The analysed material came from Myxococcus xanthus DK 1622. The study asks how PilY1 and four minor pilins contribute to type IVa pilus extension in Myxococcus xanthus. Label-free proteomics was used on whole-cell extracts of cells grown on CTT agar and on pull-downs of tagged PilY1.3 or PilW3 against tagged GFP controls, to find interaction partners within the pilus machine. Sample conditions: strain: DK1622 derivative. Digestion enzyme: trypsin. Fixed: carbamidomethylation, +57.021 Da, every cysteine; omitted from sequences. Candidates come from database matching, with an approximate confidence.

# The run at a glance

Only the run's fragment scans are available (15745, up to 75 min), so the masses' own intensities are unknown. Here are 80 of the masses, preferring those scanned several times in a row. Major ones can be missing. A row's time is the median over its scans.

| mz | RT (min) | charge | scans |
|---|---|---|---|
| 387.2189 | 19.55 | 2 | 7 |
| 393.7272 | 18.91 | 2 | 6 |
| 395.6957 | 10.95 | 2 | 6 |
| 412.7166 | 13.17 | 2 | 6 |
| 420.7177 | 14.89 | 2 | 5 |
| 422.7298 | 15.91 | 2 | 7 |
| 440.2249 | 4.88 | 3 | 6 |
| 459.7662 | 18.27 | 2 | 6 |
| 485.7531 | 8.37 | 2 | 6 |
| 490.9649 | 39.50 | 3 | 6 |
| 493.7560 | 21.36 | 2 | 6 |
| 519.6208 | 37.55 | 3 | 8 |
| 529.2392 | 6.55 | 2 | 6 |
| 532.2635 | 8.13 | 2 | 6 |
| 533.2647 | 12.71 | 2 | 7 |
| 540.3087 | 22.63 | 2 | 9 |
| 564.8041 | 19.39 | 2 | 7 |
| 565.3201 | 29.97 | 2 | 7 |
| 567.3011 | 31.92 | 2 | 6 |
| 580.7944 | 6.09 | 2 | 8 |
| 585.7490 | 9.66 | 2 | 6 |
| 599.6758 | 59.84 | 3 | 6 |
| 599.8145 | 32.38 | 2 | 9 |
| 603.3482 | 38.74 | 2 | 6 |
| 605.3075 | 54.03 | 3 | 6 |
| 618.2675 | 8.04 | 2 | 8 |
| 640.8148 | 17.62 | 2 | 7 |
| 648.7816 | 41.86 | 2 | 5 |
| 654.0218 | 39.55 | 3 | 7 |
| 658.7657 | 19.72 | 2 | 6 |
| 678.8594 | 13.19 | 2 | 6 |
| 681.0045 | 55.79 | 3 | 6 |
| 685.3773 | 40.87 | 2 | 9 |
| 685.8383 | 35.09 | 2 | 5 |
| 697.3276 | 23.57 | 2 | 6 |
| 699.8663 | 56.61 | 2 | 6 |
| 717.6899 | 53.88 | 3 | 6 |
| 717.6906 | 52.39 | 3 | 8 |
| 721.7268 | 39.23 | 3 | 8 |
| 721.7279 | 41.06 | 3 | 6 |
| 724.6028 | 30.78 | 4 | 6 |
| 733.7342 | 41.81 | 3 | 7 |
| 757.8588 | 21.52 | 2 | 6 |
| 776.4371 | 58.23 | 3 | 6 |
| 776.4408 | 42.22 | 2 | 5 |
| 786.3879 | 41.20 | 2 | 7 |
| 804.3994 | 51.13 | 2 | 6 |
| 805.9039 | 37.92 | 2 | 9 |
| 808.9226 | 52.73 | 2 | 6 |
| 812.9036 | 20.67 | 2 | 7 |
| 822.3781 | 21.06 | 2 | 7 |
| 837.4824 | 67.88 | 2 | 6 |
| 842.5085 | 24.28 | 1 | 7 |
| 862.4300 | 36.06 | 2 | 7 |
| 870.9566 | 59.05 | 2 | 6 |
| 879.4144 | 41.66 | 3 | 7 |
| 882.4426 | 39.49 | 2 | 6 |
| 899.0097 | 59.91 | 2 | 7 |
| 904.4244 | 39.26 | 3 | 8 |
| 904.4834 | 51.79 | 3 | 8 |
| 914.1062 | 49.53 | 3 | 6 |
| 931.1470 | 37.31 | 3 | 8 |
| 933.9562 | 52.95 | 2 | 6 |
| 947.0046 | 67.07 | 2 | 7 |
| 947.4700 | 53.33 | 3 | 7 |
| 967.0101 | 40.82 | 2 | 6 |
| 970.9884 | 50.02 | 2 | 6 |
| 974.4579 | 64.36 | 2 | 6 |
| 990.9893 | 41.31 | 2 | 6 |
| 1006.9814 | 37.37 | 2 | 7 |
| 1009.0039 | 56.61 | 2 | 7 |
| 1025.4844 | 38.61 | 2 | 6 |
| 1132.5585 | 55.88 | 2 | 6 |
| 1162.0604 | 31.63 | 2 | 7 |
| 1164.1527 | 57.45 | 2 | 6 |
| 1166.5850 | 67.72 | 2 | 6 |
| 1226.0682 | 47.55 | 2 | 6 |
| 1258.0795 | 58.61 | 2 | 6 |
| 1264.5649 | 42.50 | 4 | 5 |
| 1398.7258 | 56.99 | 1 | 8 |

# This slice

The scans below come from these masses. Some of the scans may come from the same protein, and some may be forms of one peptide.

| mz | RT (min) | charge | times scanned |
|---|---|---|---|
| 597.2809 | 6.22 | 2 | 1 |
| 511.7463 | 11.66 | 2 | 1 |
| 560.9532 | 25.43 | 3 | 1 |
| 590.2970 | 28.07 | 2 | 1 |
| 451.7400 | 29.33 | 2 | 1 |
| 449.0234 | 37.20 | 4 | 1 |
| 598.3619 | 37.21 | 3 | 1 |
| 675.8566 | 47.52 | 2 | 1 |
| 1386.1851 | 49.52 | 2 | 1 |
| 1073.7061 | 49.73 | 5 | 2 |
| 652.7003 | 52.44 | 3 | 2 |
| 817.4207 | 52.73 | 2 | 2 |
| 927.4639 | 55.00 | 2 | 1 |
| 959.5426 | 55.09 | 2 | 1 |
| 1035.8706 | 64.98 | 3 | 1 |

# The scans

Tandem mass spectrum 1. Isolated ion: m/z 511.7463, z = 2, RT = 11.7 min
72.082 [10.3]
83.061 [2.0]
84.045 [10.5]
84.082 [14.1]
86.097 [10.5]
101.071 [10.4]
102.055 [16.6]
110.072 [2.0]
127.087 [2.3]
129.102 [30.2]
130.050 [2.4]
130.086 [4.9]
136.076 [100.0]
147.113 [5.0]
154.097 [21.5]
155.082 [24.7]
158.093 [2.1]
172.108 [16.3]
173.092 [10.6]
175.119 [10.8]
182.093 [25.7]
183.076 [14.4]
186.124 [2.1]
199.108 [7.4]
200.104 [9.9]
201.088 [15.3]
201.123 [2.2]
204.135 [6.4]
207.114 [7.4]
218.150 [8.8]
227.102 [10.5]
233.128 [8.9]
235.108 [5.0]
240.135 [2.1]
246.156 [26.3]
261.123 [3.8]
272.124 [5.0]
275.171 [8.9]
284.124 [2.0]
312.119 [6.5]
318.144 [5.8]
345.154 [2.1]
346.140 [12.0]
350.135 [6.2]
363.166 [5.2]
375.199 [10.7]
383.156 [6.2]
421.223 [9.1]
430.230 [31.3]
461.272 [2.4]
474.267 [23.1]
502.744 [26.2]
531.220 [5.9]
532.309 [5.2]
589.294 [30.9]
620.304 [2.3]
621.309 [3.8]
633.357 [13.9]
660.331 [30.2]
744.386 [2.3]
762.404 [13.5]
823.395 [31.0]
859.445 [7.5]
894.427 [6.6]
Marked peaks: 175.119 [y_1], 246.156 [y_2], 375.199 [y_3], 474.267 [y_4], 589.294 [y_5], 660.331 [y_6], 823.395 [y_7], 894.427 [y_8], 200.104 [b_2], 363.166 [b_3], 158.093 [y_1-NH3], 182.093 [b_2-H2O], 183.076 [b_2-NH3], 345.154 [b_3-H2O], 346.140 [b_3-NH3], 531.220 [b_5-H2O], 101.071 [a_1], 172.108 [a_2], 502.744 [p-H2O++], 173.092 [internal EA-CO], 201.088 [internal EA], 207.114 [internal AY-CO], 235.108 [internal AY], 350.135 [internal YAD], 72.082 [Imm-V], 84.045 [Imm-E-H2O], 102.055 [Imm-E], 136.076 [Imm-Y]
Sequences that fit: {"QAYADVEAR": "99%"}
From: Ser/Thr protein phosphatase family protein (MXAN_6383, Q1CYL6)
Likely also present: YPETASVAGK/2 at m/z 511.76, with 147.113 [y_1], 204.135 [y_2], 261.123 [b_2], 275.171 [y_3], 461.272 [y_5], 532.309 [y_6], 633.357 [y_7], 762.404 [y_8]

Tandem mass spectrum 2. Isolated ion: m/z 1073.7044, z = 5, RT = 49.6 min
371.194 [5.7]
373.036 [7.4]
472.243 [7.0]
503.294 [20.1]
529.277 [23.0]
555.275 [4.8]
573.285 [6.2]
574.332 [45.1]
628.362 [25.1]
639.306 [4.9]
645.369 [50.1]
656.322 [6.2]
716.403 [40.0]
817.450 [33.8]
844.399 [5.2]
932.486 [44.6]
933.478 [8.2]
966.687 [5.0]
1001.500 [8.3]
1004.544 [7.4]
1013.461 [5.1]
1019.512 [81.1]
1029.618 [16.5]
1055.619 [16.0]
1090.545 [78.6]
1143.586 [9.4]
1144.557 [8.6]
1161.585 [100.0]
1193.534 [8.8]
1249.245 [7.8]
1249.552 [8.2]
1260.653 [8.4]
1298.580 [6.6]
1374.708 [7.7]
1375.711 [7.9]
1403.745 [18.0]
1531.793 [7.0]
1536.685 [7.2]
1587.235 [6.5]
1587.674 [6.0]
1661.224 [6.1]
Marked peaks: no ion series assigned
Sequences that fit: not identified

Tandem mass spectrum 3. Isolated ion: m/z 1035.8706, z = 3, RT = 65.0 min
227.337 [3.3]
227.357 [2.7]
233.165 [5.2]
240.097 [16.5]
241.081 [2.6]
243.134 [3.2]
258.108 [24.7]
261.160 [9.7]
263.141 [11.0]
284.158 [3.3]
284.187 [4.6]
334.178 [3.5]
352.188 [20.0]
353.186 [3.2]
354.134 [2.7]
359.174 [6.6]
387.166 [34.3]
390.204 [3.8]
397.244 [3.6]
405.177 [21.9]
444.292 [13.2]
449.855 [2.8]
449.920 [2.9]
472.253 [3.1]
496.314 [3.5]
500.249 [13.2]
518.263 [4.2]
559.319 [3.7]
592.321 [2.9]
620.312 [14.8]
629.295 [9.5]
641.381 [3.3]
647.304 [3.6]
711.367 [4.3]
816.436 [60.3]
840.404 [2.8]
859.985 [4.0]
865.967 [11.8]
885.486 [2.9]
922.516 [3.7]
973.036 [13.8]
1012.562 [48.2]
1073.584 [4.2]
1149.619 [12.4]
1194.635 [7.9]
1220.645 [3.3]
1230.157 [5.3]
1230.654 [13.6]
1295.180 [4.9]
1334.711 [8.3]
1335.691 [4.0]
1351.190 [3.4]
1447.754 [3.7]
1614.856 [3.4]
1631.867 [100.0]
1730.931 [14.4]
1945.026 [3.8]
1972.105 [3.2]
Marked peaks: 444.292 [y_4], 559.319 [y_5], 1012.562 [y_9], 1149.619 [y_10], 1220.645 [y_11], 1334.711 [y_12], 1631.867 [y_15], 816.436 [y_15++], 1730.931 [y_16], 865.967 [y_16++], 922.516 [y_17++], 973.036 [y_18++], 1194.635 [y_23++], 1230.157 [y_24++], 258.108 [b_2], 405.177 [b_3], 518.263 [b_4], 647.304 [b_5], 1614.856 [y_15-NH3], 240.097 [b_2-H2O], 241.081 [b_2-NH3], 387.166 [b_3-H2O], 500.249 [b_4-H2O], 629.295 [b_5-H2O], 233.165 [internal FL-CO], 243.134 [internal LE], 261.160 [internal FL], 284.158 [internal VPS], 390.204 [internal FLE], 397.244 [internal LVPS], 620.312 [internal PSLNAH], 1230.654 [y_24++ iso1]
Sequences that fit: {"EQFLEAGGESLTLVPSLNAHPAWVDAVVR": "99%"}
From: Ferrochelatase (hemH, Q1DC34)

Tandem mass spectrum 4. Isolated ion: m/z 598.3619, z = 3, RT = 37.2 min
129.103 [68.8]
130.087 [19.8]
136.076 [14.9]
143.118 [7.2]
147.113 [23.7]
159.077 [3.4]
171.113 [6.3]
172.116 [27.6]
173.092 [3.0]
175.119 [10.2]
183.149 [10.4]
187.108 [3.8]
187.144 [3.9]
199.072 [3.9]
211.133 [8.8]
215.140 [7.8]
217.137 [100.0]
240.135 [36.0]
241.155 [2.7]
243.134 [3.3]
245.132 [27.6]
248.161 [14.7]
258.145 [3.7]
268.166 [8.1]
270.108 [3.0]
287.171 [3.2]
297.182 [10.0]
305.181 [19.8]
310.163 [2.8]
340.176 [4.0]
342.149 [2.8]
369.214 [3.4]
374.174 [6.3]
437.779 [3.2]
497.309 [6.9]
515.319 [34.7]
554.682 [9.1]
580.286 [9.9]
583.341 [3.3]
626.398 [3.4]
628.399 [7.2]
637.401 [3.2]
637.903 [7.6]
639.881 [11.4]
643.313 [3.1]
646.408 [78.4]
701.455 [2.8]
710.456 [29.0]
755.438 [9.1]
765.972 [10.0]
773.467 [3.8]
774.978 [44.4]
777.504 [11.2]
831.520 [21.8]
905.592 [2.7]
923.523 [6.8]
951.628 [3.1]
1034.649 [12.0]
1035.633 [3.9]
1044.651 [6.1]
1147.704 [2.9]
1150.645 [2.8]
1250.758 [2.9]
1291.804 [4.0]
Marked peaks: 147.113 [y_1], 248.161 [y_2], 305.181 [y_3], 515.319 [y_5], 628.399 [y_6], 951.628 [y_9], 1291.804 [y_12], 646.408 [y_12++], 710.456 [y_13++], 774.978 [y_14++], 831.520 [y_15++], 554.682 [y_15+++], 245.132 [b_2], 374.174 [b_3], 583.341 [b_10++], 639.881 [b_11++], 773.467 [b_14++], 129.103 [y_1-H2O], 130.087 [y_1-NH3], 287.171 [y_3-H2O], 497.309 [y_5-H2O], 637.401 [y_12-H2O++], 701.455 [y_13-H2O++], 765.972 [y_14-H2O++], 217.137 [a_2], 143.118 [internal LG-CO], 159.077 [internal GT], 171.113 [internal LG], 215.140 [internal LE-CO], 240.135 [internal EK-H2O], 243.134 [internal LE], 258.145 [internal EK], 268.166 [internal PLG], 369.214 [internal PLGT]
Sequences that fit: {"MLEKPSRPLIIPLGTK": "70%", "MLEKPSRPLLIPLGTK": "30%"}
From: DUF4178 domain-containing protein (MXAN_1181, Q1DD33)

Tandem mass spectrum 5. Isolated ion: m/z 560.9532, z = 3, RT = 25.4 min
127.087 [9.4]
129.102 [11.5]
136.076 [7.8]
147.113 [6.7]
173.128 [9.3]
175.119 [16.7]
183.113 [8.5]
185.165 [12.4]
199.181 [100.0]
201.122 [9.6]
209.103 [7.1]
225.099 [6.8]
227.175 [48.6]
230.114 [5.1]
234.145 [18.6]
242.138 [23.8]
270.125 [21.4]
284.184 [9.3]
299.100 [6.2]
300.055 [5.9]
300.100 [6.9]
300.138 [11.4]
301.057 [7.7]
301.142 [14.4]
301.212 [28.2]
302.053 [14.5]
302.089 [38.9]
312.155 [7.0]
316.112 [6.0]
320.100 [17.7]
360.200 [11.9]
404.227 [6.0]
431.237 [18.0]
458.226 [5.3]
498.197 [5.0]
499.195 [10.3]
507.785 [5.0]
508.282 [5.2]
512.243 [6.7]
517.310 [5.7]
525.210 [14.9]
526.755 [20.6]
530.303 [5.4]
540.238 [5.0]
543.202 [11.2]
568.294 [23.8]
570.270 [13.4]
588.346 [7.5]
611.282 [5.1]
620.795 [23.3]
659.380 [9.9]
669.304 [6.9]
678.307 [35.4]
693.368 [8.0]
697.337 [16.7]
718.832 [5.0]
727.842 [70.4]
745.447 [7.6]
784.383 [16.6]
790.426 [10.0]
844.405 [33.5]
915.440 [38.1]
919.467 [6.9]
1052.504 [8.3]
Marked peaks: 175.119 [y_1], 360.200 [y_3], 431.237 [y_4], 568.294 [y_5], 697.337 [y_6], 844.405 [y_7], 915.440 [y_8], 458.226 [y_8++], 1052.504 [y_9], 526.755 [y_9++], 570.270 [y_10++], 620.795 [y_11++], 678.307 [y_12++], 727.842 [y_13++], 784.383 [y_14++], 227.175 [b_2], 669.304 [y_12-H2O++], 718.832 [y_13-H2O++], 199.181 [a_2], 209.103 [internal HA], 225.099 [internal SH]
Sequences that fit: {"LLVDTSHAFEHAGQR": "99%"}
From: Ser/Thr protein phosphatase family protein (MXAN_6383, Q1CYL6)

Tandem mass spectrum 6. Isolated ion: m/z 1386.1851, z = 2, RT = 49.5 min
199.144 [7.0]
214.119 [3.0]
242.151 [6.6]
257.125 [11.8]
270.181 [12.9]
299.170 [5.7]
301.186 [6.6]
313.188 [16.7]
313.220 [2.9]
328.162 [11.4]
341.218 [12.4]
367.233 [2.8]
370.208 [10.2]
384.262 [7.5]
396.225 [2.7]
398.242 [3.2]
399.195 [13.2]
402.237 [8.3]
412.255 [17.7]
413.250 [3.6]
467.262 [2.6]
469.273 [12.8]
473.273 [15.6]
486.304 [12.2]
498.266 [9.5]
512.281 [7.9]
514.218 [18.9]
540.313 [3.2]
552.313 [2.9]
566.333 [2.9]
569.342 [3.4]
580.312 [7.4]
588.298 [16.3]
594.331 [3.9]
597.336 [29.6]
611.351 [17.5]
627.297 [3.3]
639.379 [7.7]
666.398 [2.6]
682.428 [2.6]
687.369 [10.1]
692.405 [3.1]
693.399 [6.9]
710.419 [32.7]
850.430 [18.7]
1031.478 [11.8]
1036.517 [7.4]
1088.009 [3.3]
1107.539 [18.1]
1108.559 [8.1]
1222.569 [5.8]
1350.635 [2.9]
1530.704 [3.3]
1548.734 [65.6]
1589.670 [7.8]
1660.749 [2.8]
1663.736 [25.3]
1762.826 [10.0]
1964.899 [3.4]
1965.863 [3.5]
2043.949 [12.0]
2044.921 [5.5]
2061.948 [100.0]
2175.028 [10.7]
Marked peaks: 301.186 [y_3], 402.237 [y_4], 473.273 [y_5], 588.298 [y_6], 687.369 [y_7], 850.430 [y_8], 1036.517 [y_9], 1107.539 [y_10], 1222.569 [y_11], 1350.635 [y_12], 1548.734 [y_14], 1663.736 [y_15], 1762.826 [y_16], 1964.899 [y_18], 2061.948 [y_19], 1031.478 [y_19++], 2175.028 [y_20], 1088.009 [y_20++], 199.144 [b_2], 270.181 [b_3], 341.218 [b_4], 412.255 [b_5], 469.273 [b_6], 597.336 [b_7], 710.419 [b_8], 1530.704 [y_14-H2O], 2043.949 [y_19-H2O], 2044.921 [y_19-NH3], 580.312 [b_7-NH3], 692.405 [b_8-H2O], 693.399 [b_8-NH3], 384.262 [a_5], 569.342 [a_7], 682.428 [a_8], 214.119 [internal AAA], 242.151 [internal QL], 257.125 [internal AGQ], 299.170 [internal GQL], 313.188 [internal VAAA], 328.162 [internal AAGQ], 370.208 [internal AGQL], 396.225 [internal GQLP], 514.218 [internal PSDVD]
Sequences that fit: {"VVAAAGQLPSDVDPTQDAWYVDATGPK": "99%"}
From: DUF4178 domain-containing protein (MXAN_1181, Q1DD33)

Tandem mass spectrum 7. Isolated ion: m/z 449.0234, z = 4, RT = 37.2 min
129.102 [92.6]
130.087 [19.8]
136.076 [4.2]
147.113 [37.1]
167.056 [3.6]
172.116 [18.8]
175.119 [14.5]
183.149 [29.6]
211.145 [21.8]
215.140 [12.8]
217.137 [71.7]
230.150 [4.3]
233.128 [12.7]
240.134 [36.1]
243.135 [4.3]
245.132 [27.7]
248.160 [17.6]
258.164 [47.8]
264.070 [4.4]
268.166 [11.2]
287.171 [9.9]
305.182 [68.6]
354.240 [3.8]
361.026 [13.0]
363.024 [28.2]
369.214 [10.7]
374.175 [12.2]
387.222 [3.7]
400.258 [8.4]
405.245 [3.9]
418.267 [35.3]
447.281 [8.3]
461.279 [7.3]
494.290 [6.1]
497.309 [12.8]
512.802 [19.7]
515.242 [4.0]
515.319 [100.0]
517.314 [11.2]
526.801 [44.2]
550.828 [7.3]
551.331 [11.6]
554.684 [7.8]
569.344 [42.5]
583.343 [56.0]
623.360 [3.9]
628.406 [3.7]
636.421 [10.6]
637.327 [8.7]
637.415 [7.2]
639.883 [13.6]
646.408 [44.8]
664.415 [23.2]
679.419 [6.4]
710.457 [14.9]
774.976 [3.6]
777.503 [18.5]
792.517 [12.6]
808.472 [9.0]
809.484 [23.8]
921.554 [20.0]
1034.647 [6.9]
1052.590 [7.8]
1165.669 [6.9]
Marked peaks: 147.113 [y_1], 248.160 [y_2], 305.182 [y_3], 418.267 [y_4], 515.319 [y_5], 258.164 [y_5++], 628.406 [y_6], 646.408 [y_12++], 710.457 [y_13++], 774.976 [y_14++], 554.684 [y_15+++], 245.132 [b_2], 374.175 [b_3], 1052.590 [b_9], 526.801 [b_9++], 1165.669 [b_10], 583.343 [b_10++], 639.883 [b_11++], 129.102 [y_1-H2O], 130.087 [y_1-NH3], 230.150 [y_2-H2O], 287.171 [y_3-H2O], 400.258 [y_4-H2O], 497.309 [y_5-H2O], 217.137 [a_2], 183.149 [internal PL-CO], 211.145 [internal PL], 215.140 [internal LE-CO], 243.135 [internal LE], 268.166 [internal PLG], 369.214 [internal PLGT], 551.331 [internal PSRPL], 664.415 [internal PSRPLI]
Sequences that fit: {"MLEKPSRPLIIPLGTK": "70%", "MLEKPSRPLLIPLGTK": "30%"}
From: DUF4178 domain-containing protein (MXAN_1181, Q1DD33)

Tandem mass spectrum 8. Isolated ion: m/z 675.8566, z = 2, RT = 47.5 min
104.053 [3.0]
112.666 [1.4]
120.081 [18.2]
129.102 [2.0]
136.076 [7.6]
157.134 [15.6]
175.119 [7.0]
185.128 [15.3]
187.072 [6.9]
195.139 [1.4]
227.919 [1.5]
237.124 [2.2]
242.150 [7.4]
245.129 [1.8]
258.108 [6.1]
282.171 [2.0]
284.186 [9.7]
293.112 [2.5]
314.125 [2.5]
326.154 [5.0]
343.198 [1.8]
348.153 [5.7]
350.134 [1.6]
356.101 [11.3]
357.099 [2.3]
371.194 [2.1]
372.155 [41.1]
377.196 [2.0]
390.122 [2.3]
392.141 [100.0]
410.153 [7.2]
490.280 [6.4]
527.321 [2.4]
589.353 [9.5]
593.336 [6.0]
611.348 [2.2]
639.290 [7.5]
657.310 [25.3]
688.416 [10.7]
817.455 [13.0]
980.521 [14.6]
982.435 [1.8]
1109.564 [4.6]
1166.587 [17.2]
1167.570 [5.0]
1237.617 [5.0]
Marked peaks: 175.119 [y_1], 377.196 [y_3], 490.280 [y_4], 589.353 [y_5], 688.416 [y_6], 817.455 [y_7], 980.521 [y_8], 1109.564 [y_9], 1166.587 [y_10], 1237.617 [y_11], 185.128 [b_2], 242.150 [b_3], 371.194 [b_4], 157.134 [a_2], 343.198 [a_4], 258.108 [internal AGE], 350.134 [internal GEY], 104.053 [Imm-M], 136.076 [Imm-Y]
Sequences that fit: {"LAGEYEVVLAMR": "99%"}
From: Ferrochelatase (hemH, Q1DC34)

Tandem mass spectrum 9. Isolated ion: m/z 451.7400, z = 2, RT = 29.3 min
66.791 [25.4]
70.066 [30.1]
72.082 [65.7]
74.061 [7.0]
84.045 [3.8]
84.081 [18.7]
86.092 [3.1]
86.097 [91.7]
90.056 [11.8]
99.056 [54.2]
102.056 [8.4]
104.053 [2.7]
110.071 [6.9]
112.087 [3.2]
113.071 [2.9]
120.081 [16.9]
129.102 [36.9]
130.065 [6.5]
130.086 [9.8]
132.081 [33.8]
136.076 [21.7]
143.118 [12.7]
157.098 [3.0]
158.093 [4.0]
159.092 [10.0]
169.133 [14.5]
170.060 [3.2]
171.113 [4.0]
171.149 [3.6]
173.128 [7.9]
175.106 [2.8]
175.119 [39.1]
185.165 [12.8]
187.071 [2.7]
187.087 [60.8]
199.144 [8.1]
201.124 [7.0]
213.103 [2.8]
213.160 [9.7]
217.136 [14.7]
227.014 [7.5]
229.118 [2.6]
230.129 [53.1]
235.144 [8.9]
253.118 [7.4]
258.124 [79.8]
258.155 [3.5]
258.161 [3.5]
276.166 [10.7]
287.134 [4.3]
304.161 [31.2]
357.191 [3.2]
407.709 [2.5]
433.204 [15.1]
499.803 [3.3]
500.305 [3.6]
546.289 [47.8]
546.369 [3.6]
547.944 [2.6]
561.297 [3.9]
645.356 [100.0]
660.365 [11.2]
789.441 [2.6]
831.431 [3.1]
Marked peaks: 175.119 [y_1], 304.161 [y_2], 433.204 [y_3], 546.289 [y_4], 645.356 [y_5], 831.431 [y_6], 258.124 [b_2], 357.191 [b_3], 158.093 [y_1-NH3], 287.134 [y_2-NH3], 407.709 [y_6-NH3++], 230.129 [a_2], 185.165 [internal VI-CO], 213.160 [internal VI], 72.082 [Imm-V], 84.045 [Imm-E-H2O], 86.097 [Imm-L/I], 102.056 [Imm-E], 112.087 [Imm-R-NH3], 159.092 [Imm-W]
Sequences that fit: {"AWVIEER": "99%"}
From: DUF4178 domain-containing protein (MXAN_1181, Q1DD33)

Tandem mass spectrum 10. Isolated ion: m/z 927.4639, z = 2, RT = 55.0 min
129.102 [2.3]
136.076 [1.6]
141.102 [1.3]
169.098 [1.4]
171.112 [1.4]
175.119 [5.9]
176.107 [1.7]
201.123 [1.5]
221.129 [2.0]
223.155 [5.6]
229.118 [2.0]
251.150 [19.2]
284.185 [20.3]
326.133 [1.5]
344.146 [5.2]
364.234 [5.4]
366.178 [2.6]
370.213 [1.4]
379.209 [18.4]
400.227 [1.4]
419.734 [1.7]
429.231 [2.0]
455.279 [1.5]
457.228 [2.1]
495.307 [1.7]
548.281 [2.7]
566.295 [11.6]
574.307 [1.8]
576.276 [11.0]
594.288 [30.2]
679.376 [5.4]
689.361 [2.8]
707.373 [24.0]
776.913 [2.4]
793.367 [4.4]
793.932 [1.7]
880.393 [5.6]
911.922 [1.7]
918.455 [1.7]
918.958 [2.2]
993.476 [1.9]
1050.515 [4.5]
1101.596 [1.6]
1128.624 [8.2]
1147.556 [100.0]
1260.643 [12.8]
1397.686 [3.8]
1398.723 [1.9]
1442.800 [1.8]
Marked peaks: 175.119 [y_1], 379.209 [y_3], 793.367 [y_7], 880.393 [y_8], 993.476 [y_9], 1050.515 [y_10], 1147.556 [y_11], 1260.643 [y_12], 1397.686 [y_13], 229.118 [b_2], 344.146 [b_3], 457.228 [b_4], 594.288 [b_5], 707.373 [b_6], 326.133 [b_3-H2O], 576.276 [b_5-H2O], 689.361 [b_6-H2O], 201.123 [a_2], 429.231 [a_4], 566.295 [a_5], 679.376 [a_6], 918.455 [p-H2O++], 918.958 [p-NH3++], 141.102 [internal PA-CO], 169.098 [internal PA], 171.112 [internal GL], 223.155 [internal IH-CO], 251.150 [internal IH], 364.234 [internal IHL], 366.178 [internal DIH]
Sequences that fit: {"EVDIHLPGLSPAMDGFR": "99%"}
From: Ser/Thr protein phosphatase family protein (MXAN_6383, Q1CYL6)

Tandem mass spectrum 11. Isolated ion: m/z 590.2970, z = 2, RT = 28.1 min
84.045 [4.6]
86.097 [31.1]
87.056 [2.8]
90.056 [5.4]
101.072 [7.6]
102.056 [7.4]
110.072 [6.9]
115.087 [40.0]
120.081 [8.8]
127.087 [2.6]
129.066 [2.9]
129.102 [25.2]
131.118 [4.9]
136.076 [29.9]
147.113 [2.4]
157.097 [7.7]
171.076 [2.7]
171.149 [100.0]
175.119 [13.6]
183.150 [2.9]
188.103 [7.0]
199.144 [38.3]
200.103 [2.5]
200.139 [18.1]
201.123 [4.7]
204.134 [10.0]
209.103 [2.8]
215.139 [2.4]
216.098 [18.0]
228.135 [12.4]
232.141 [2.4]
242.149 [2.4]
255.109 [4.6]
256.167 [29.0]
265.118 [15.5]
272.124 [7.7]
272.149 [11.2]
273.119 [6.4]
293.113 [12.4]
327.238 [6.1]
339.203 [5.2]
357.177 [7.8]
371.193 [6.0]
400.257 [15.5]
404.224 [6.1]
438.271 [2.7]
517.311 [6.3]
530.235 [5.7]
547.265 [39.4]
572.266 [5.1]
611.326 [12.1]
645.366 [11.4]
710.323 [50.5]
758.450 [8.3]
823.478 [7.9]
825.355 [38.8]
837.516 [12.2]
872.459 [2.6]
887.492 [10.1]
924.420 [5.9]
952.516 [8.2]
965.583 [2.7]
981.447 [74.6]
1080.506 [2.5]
Marked peaks: 175.119 [y_1], 232.141 [y_2], 547.265 [y_5], 710.323 [y_6], 825.355 [y_7], 924.420 [y_8], 981.447 [y_9], 1080.506 [y_10], 199.144 [b_2], 256.167 [b_3], 530.235 [y_5-NH3], 171.149 [a_2], 129.102 [internal VG-CO], 157.097 [internal VG], 272.124 [internal GVD], 371.193 [internal VGVD], 136.076 [Imm-Y]
Sequences that fit: {"VVGVDYPMSGR": "99%"}
From: Ser/Thr protein phosphatase family protein (MXAN_6383, Q1CYL6)
Likely also present: YEELQITAGR/2 at m/z 590.30, with 293.113 [b_2], 404.224 [y_4], 517.311 [y_5], 645.366 [y_6], 758.450 [y_7], 887.492 [y_8]

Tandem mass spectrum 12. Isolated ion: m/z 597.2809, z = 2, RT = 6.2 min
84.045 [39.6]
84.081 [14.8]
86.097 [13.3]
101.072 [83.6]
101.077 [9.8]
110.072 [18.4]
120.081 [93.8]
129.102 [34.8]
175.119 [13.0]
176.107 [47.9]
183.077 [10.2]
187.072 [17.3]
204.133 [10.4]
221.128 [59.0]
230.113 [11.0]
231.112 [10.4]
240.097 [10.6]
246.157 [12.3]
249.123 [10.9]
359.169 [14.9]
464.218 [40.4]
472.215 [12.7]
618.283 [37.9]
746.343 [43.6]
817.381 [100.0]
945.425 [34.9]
Marked peaks: 175.119 [y_1], 246.157 [y_2], 618.283 [y_5], 746.343 [y_6], 817.381 [y_7], 249.123 [b_2], 472.215 [y_4-H2O], 464.218 [y_8-H2O++], 231.112 [b_2-H2O], 359.169 [b_3-H2O], 221.128 [a_2], 230.113 [internal TQ], 84.045 [Imm-E-H2O], 101.072 [Imm-Q], 120.081 [Imm-F]
Sequences that fit: {"FTQAQQDEAR": "99%"}
From: Permease (MXAN_1604, Q1DBW7)

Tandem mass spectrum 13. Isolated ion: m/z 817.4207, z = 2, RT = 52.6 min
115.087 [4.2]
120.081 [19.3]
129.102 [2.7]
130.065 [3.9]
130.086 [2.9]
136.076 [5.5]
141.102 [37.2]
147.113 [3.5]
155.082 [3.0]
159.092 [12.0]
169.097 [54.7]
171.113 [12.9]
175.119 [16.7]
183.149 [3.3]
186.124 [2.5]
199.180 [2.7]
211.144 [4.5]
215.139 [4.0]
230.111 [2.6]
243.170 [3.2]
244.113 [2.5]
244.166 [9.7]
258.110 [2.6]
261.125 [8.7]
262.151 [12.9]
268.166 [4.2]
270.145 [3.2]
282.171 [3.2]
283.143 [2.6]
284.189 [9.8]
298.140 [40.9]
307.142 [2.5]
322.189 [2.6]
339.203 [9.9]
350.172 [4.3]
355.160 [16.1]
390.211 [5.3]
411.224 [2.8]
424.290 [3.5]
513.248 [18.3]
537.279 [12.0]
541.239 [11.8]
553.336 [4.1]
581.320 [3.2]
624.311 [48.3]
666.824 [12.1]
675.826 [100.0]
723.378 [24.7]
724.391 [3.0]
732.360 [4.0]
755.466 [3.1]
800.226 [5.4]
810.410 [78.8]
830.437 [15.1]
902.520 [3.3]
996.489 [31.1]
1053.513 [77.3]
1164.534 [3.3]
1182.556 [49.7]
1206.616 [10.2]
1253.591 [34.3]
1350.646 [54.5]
Marked peaks: 175.119 [y_1], 262.151 [y_2], 390.211 [y_3], 537.279 [y_4], 624.311 [y_5], 723.378 [y_6], 810.410 [y_7], 996.489 [y_8], 1053.513 [y_9], 1182.556 [y_10], 1253.591 [y_11], 1350.646 [y_12], 675.826 [y_12++], 171.113 [b_2], 1164.534 [y_10-H2O], 666.824 [y_12-H2O++], 141.102 [internal PA-CO], 169.097 [internal PA], 183.149 [internal LP-CO], 211.144 [internal LP], 258.110 [internal AEG], 268.166 [internal GLP], 298.140 [internal PAE], 339.203 [internal GLPA], 355.160 [internal PAEG], 411.224 [internal LPAE], 541.239 [internal PAEGW], 120.081 [Imm-F], 159.092 [Imm-W]
Sequences that fit: {"LGLPAEGWSVSFQSR": "99%"}
From: Ferrochelatase (hemH, Q1DC34)

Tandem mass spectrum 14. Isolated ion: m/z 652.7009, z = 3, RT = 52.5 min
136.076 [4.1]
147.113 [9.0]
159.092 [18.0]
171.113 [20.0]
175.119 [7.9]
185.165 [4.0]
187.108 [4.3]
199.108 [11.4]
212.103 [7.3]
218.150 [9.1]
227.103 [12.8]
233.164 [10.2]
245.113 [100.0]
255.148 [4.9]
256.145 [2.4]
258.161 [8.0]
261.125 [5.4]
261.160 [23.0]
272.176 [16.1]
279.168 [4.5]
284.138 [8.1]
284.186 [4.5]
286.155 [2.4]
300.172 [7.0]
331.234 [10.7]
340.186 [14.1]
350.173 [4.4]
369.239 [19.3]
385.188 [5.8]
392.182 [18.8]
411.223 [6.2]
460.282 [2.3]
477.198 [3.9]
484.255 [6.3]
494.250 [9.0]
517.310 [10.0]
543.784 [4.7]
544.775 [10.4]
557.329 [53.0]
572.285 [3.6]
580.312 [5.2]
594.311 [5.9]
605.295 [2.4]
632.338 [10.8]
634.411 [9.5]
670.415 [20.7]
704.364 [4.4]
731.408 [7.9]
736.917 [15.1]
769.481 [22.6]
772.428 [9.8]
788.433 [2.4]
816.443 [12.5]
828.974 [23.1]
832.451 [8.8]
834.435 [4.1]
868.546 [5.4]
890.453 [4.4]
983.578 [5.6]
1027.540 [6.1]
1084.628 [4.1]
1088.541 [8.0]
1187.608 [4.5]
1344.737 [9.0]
Marked peaks: 147.113 [y_1], 218.150 [y_2], 331.234 [y_3], 557.329 [y_5], 279.168 [y_5++], 670.415 [y_6], 769.481 [y_7], 868.546 [y_8], 983.578 [y_9], 1084.628 [y_10], 1344.737 [y_12], 736.917 [y_13++], 199.108 [b_2], 385.188 [b_3], 484.255 [b_4], 1088.541 [b_9], 544.775 [b_9++], 1187.608 [b_10], 594.311 [b_10++], 171.113 [a_2], 340.186 [internal LPE], 411.223 [internal PELA], 477.198 [internal PYTD], 136.076 [Imm-Y], 159.092 [Imm-W]
Sequences that fit: {"TPWVKPYTDVVLPELAK": "99%"}
From: Ferrochelatase (hemH, Q1DC34)

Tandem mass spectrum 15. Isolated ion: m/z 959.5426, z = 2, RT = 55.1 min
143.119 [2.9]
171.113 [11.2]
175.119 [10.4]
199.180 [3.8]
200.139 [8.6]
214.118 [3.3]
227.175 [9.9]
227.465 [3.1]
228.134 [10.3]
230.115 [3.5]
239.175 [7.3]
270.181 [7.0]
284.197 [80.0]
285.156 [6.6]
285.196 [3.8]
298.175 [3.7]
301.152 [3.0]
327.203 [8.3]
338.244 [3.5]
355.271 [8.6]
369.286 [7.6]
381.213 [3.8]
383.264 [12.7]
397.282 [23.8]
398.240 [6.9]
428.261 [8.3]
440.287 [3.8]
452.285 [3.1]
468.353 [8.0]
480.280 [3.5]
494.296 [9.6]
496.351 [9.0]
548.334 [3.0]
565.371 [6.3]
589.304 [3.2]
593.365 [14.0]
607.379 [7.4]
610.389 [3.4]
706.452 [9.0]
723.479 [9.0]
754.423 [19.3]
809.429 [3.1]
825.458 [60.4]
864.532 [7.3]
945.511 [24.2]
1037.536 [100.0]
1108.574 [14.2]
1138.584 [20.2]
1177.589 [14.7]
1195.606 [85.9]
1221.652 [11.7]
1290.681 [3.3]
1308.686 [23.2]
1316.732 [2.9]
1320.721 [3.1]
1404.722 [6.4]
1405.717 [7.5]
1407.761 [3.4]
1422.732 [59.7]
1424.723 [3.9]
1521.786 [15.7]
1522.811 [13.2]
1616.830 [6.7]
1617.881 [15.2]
Marked peaks: 175.119 [y_1], 428.261 [y_4], 754.423 [y_7], 825.458 [y_8], 1037.536 [y_10], 1138.584 [y_11], 1195.606 [y_12], 1308.686 [y_13], 1422.732 [y_14], 1521.786 [y_15], 171.113 [b_2], 284.197 [b_3], 397.282 [b_4], 496.351 [b_5], 610.389 [b_6], 723.479 [b_7], 1177.589 [y_12-H2O], 589.304 [y_12-H2O++], 1290.681 [y_13-H2O], 1404.722 [y_14-H2O], 1405.717 [y_14-NH3], 809.429 [y_16-NH3++], 593.365 [b_6-NH3], 706.452 [b_7-NH3], 143.119 [a_2], 369.286 [a_4], 468.353 [a_5], 199.180 [internal LL-CO], 200.139 [internal NL-CO], 214.118 [internal VN], 227.175 [internal LL], 228.134 [internal NL], 230.115 [internal QT], 285.156 [internal NLG], 327.203 [internal LVN], 440.287 [internal LLVN]
Sequences that fit: {"GLLLVNLGTPDAPQTGPVR": "99%"}
From: Ferrochelatase (hemH, Q1DC34)

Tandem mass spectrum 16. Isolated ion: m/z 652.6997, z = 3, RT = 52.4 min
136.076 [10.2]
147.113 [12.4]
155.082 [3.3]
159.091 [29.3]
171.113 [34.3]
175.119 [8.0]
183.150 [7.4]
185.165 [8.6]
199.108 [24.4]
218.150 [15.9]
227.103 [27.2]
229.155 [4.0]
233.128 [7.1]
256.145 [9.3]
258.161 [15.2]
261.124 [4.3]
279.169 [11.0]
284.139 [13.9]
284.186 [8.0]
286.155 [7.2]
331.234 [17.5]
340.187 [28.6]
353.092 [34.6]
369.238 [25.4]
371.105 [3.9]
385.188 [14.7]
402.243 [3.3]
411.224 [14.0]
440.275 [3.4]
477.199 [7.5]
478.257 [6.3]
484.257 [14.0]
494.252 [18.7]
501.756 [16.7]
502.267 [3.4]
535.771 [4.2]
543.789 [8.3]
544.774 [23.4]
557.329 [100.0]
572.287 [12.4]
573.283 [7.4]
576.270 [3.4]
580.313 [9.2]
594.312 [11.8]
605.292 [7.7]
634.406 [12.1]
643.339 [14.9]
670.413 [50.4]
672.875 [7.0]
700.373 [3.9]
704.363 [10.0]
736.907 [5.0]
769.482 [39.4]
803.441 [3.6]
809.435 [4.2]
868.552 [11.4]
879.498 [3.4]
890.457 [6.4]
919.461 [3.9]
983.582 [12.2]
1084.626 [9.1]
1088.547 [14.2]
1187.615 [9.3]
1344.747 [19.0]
The same precursor as scan 14 and at about the same time. The peaks in common include that scan's y_5, y_5++, y_6, y_7, y_8, y_9, y_10 and y_12.
Marked peaks: 147.113 [y_1], 218.150 [y_2], 331.234 [y_3], 557.329 [y_5], 279.169 [y_5++], 670.413 [y_6], 769.482 [y_7], 868.552 [y_8], 983.582 [y_9], 1084.626 [y_10], 1344.747 [y_12], 672.875 [y_12++], 879.498 [y_15++], 199.108 [b_2], 385.188 [b_3], 484.257 [b_4], 1088.547 [b_9], 544.774 [b_9++], 1187.615 [b_10], 594.312 [b_10++], 478.257 [b_8-H2O++], 535.771 [b_9-H2O++], 171.113 [a_2], 227.103 [internal PE], 233.128 [internal PY-CO], 256.145 [internal PW-CO], 258.161 [internal WV-CO], 261.124 [internal PY], 284.139 [internal PW], 286.155 [internal WV], 340.187 [internal LPE], 411.224 [internal PELA], 477.199 [internal PYTD], 576.270 [internal PYTDV], 136.076 [Imm-Y], 159.091 [Imm-W]
Sequences that fit: {"TPWVKPYTDVVLPELAK": "99%"}
From: Ferrochelatase (hemH, Q1DC34)

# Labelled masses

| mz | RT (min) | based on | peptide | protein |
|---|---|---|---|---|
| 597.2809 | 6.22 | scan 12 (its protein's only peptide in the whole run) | FTQAQQDEAR | Permease (Q1DBW7) (rests on one peptide) |
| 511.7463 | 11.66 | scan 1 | QAYADVEAR | Ser/Thr protein phosphatase family protein (Q1CYL6) |
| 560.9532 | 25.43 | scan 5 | LLVDTSHAFEHAGQR | Ser/Thr protein phosphatase family protein (Q1CYL6) |
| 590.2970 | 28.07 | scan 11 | VVGVDYPMSGR | Ser/Thr protein phosphatase family protein (Q1CYL6) |
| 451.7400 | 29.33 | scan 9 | AWVIEER | DUF4178 domain-containing protein (Q1DD33) |
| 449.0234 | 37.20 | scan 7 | MLEKPSRPLIIPLGTK (I or L uncertain) | DUF4178 domain-containing protein (Q1DD33) |
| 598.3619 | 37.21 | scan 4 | MLEKPSRPLIIPLGTK (I or L uncertain) | DUF4178 domain-containing protein (Q1DD33) |
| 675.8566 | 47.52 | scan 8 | LAGEYEVVLAMR | hemH |
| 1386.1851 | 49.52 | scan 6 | VVAAAGQLPSDVDPTQDAWYVDATGPK | DUF4178 domain-containing protein (Q1DD33) |
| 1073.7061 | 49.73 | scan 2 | unknown | - |
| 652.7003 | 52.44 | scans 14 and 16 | TPWVKPYTDVVLPELAK | hemH |
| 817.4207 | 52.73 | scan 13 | LGLPAEGWSVSFQSR | hemH |
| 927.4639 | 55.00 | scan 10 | EVDIHLPGLSPAMDGFR | Ser/Thr protein phosphatase family protein (Q1CYL6) |
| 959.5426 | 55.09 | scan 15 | GLLLVNLGTPDAPQTGPVR | hemH |
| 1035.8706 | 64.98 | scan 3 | EQFLEAGGESLTLVPSLNAHPAWVDAVVR | hemH |

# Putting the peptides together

- Scans 1, 5, 10 and 11: 4 peptides of Ser/Thr protein phosphatase family protein (MXAN_6383, Q1CYL6). These scans cover residues 169-185, 265-273, 279-293 and 296-306 of its 426 residues.
- Scans 3, 8, 13, 14, 15 and 16: 5 peptides of Ferrochelatase (hemH, Q1DC34). These scans cover residues 9-27, 93-104, 246-260, 264-280 and 310-338 of its 364 residues.
- Scans 4, 6, 7 and 9: 3 peptides of DUF4178 domain-containing protein (MXAN_1181, Q1DD33). These scans cover residues 134-140, 145-171 and 259-274 of its 631 residues.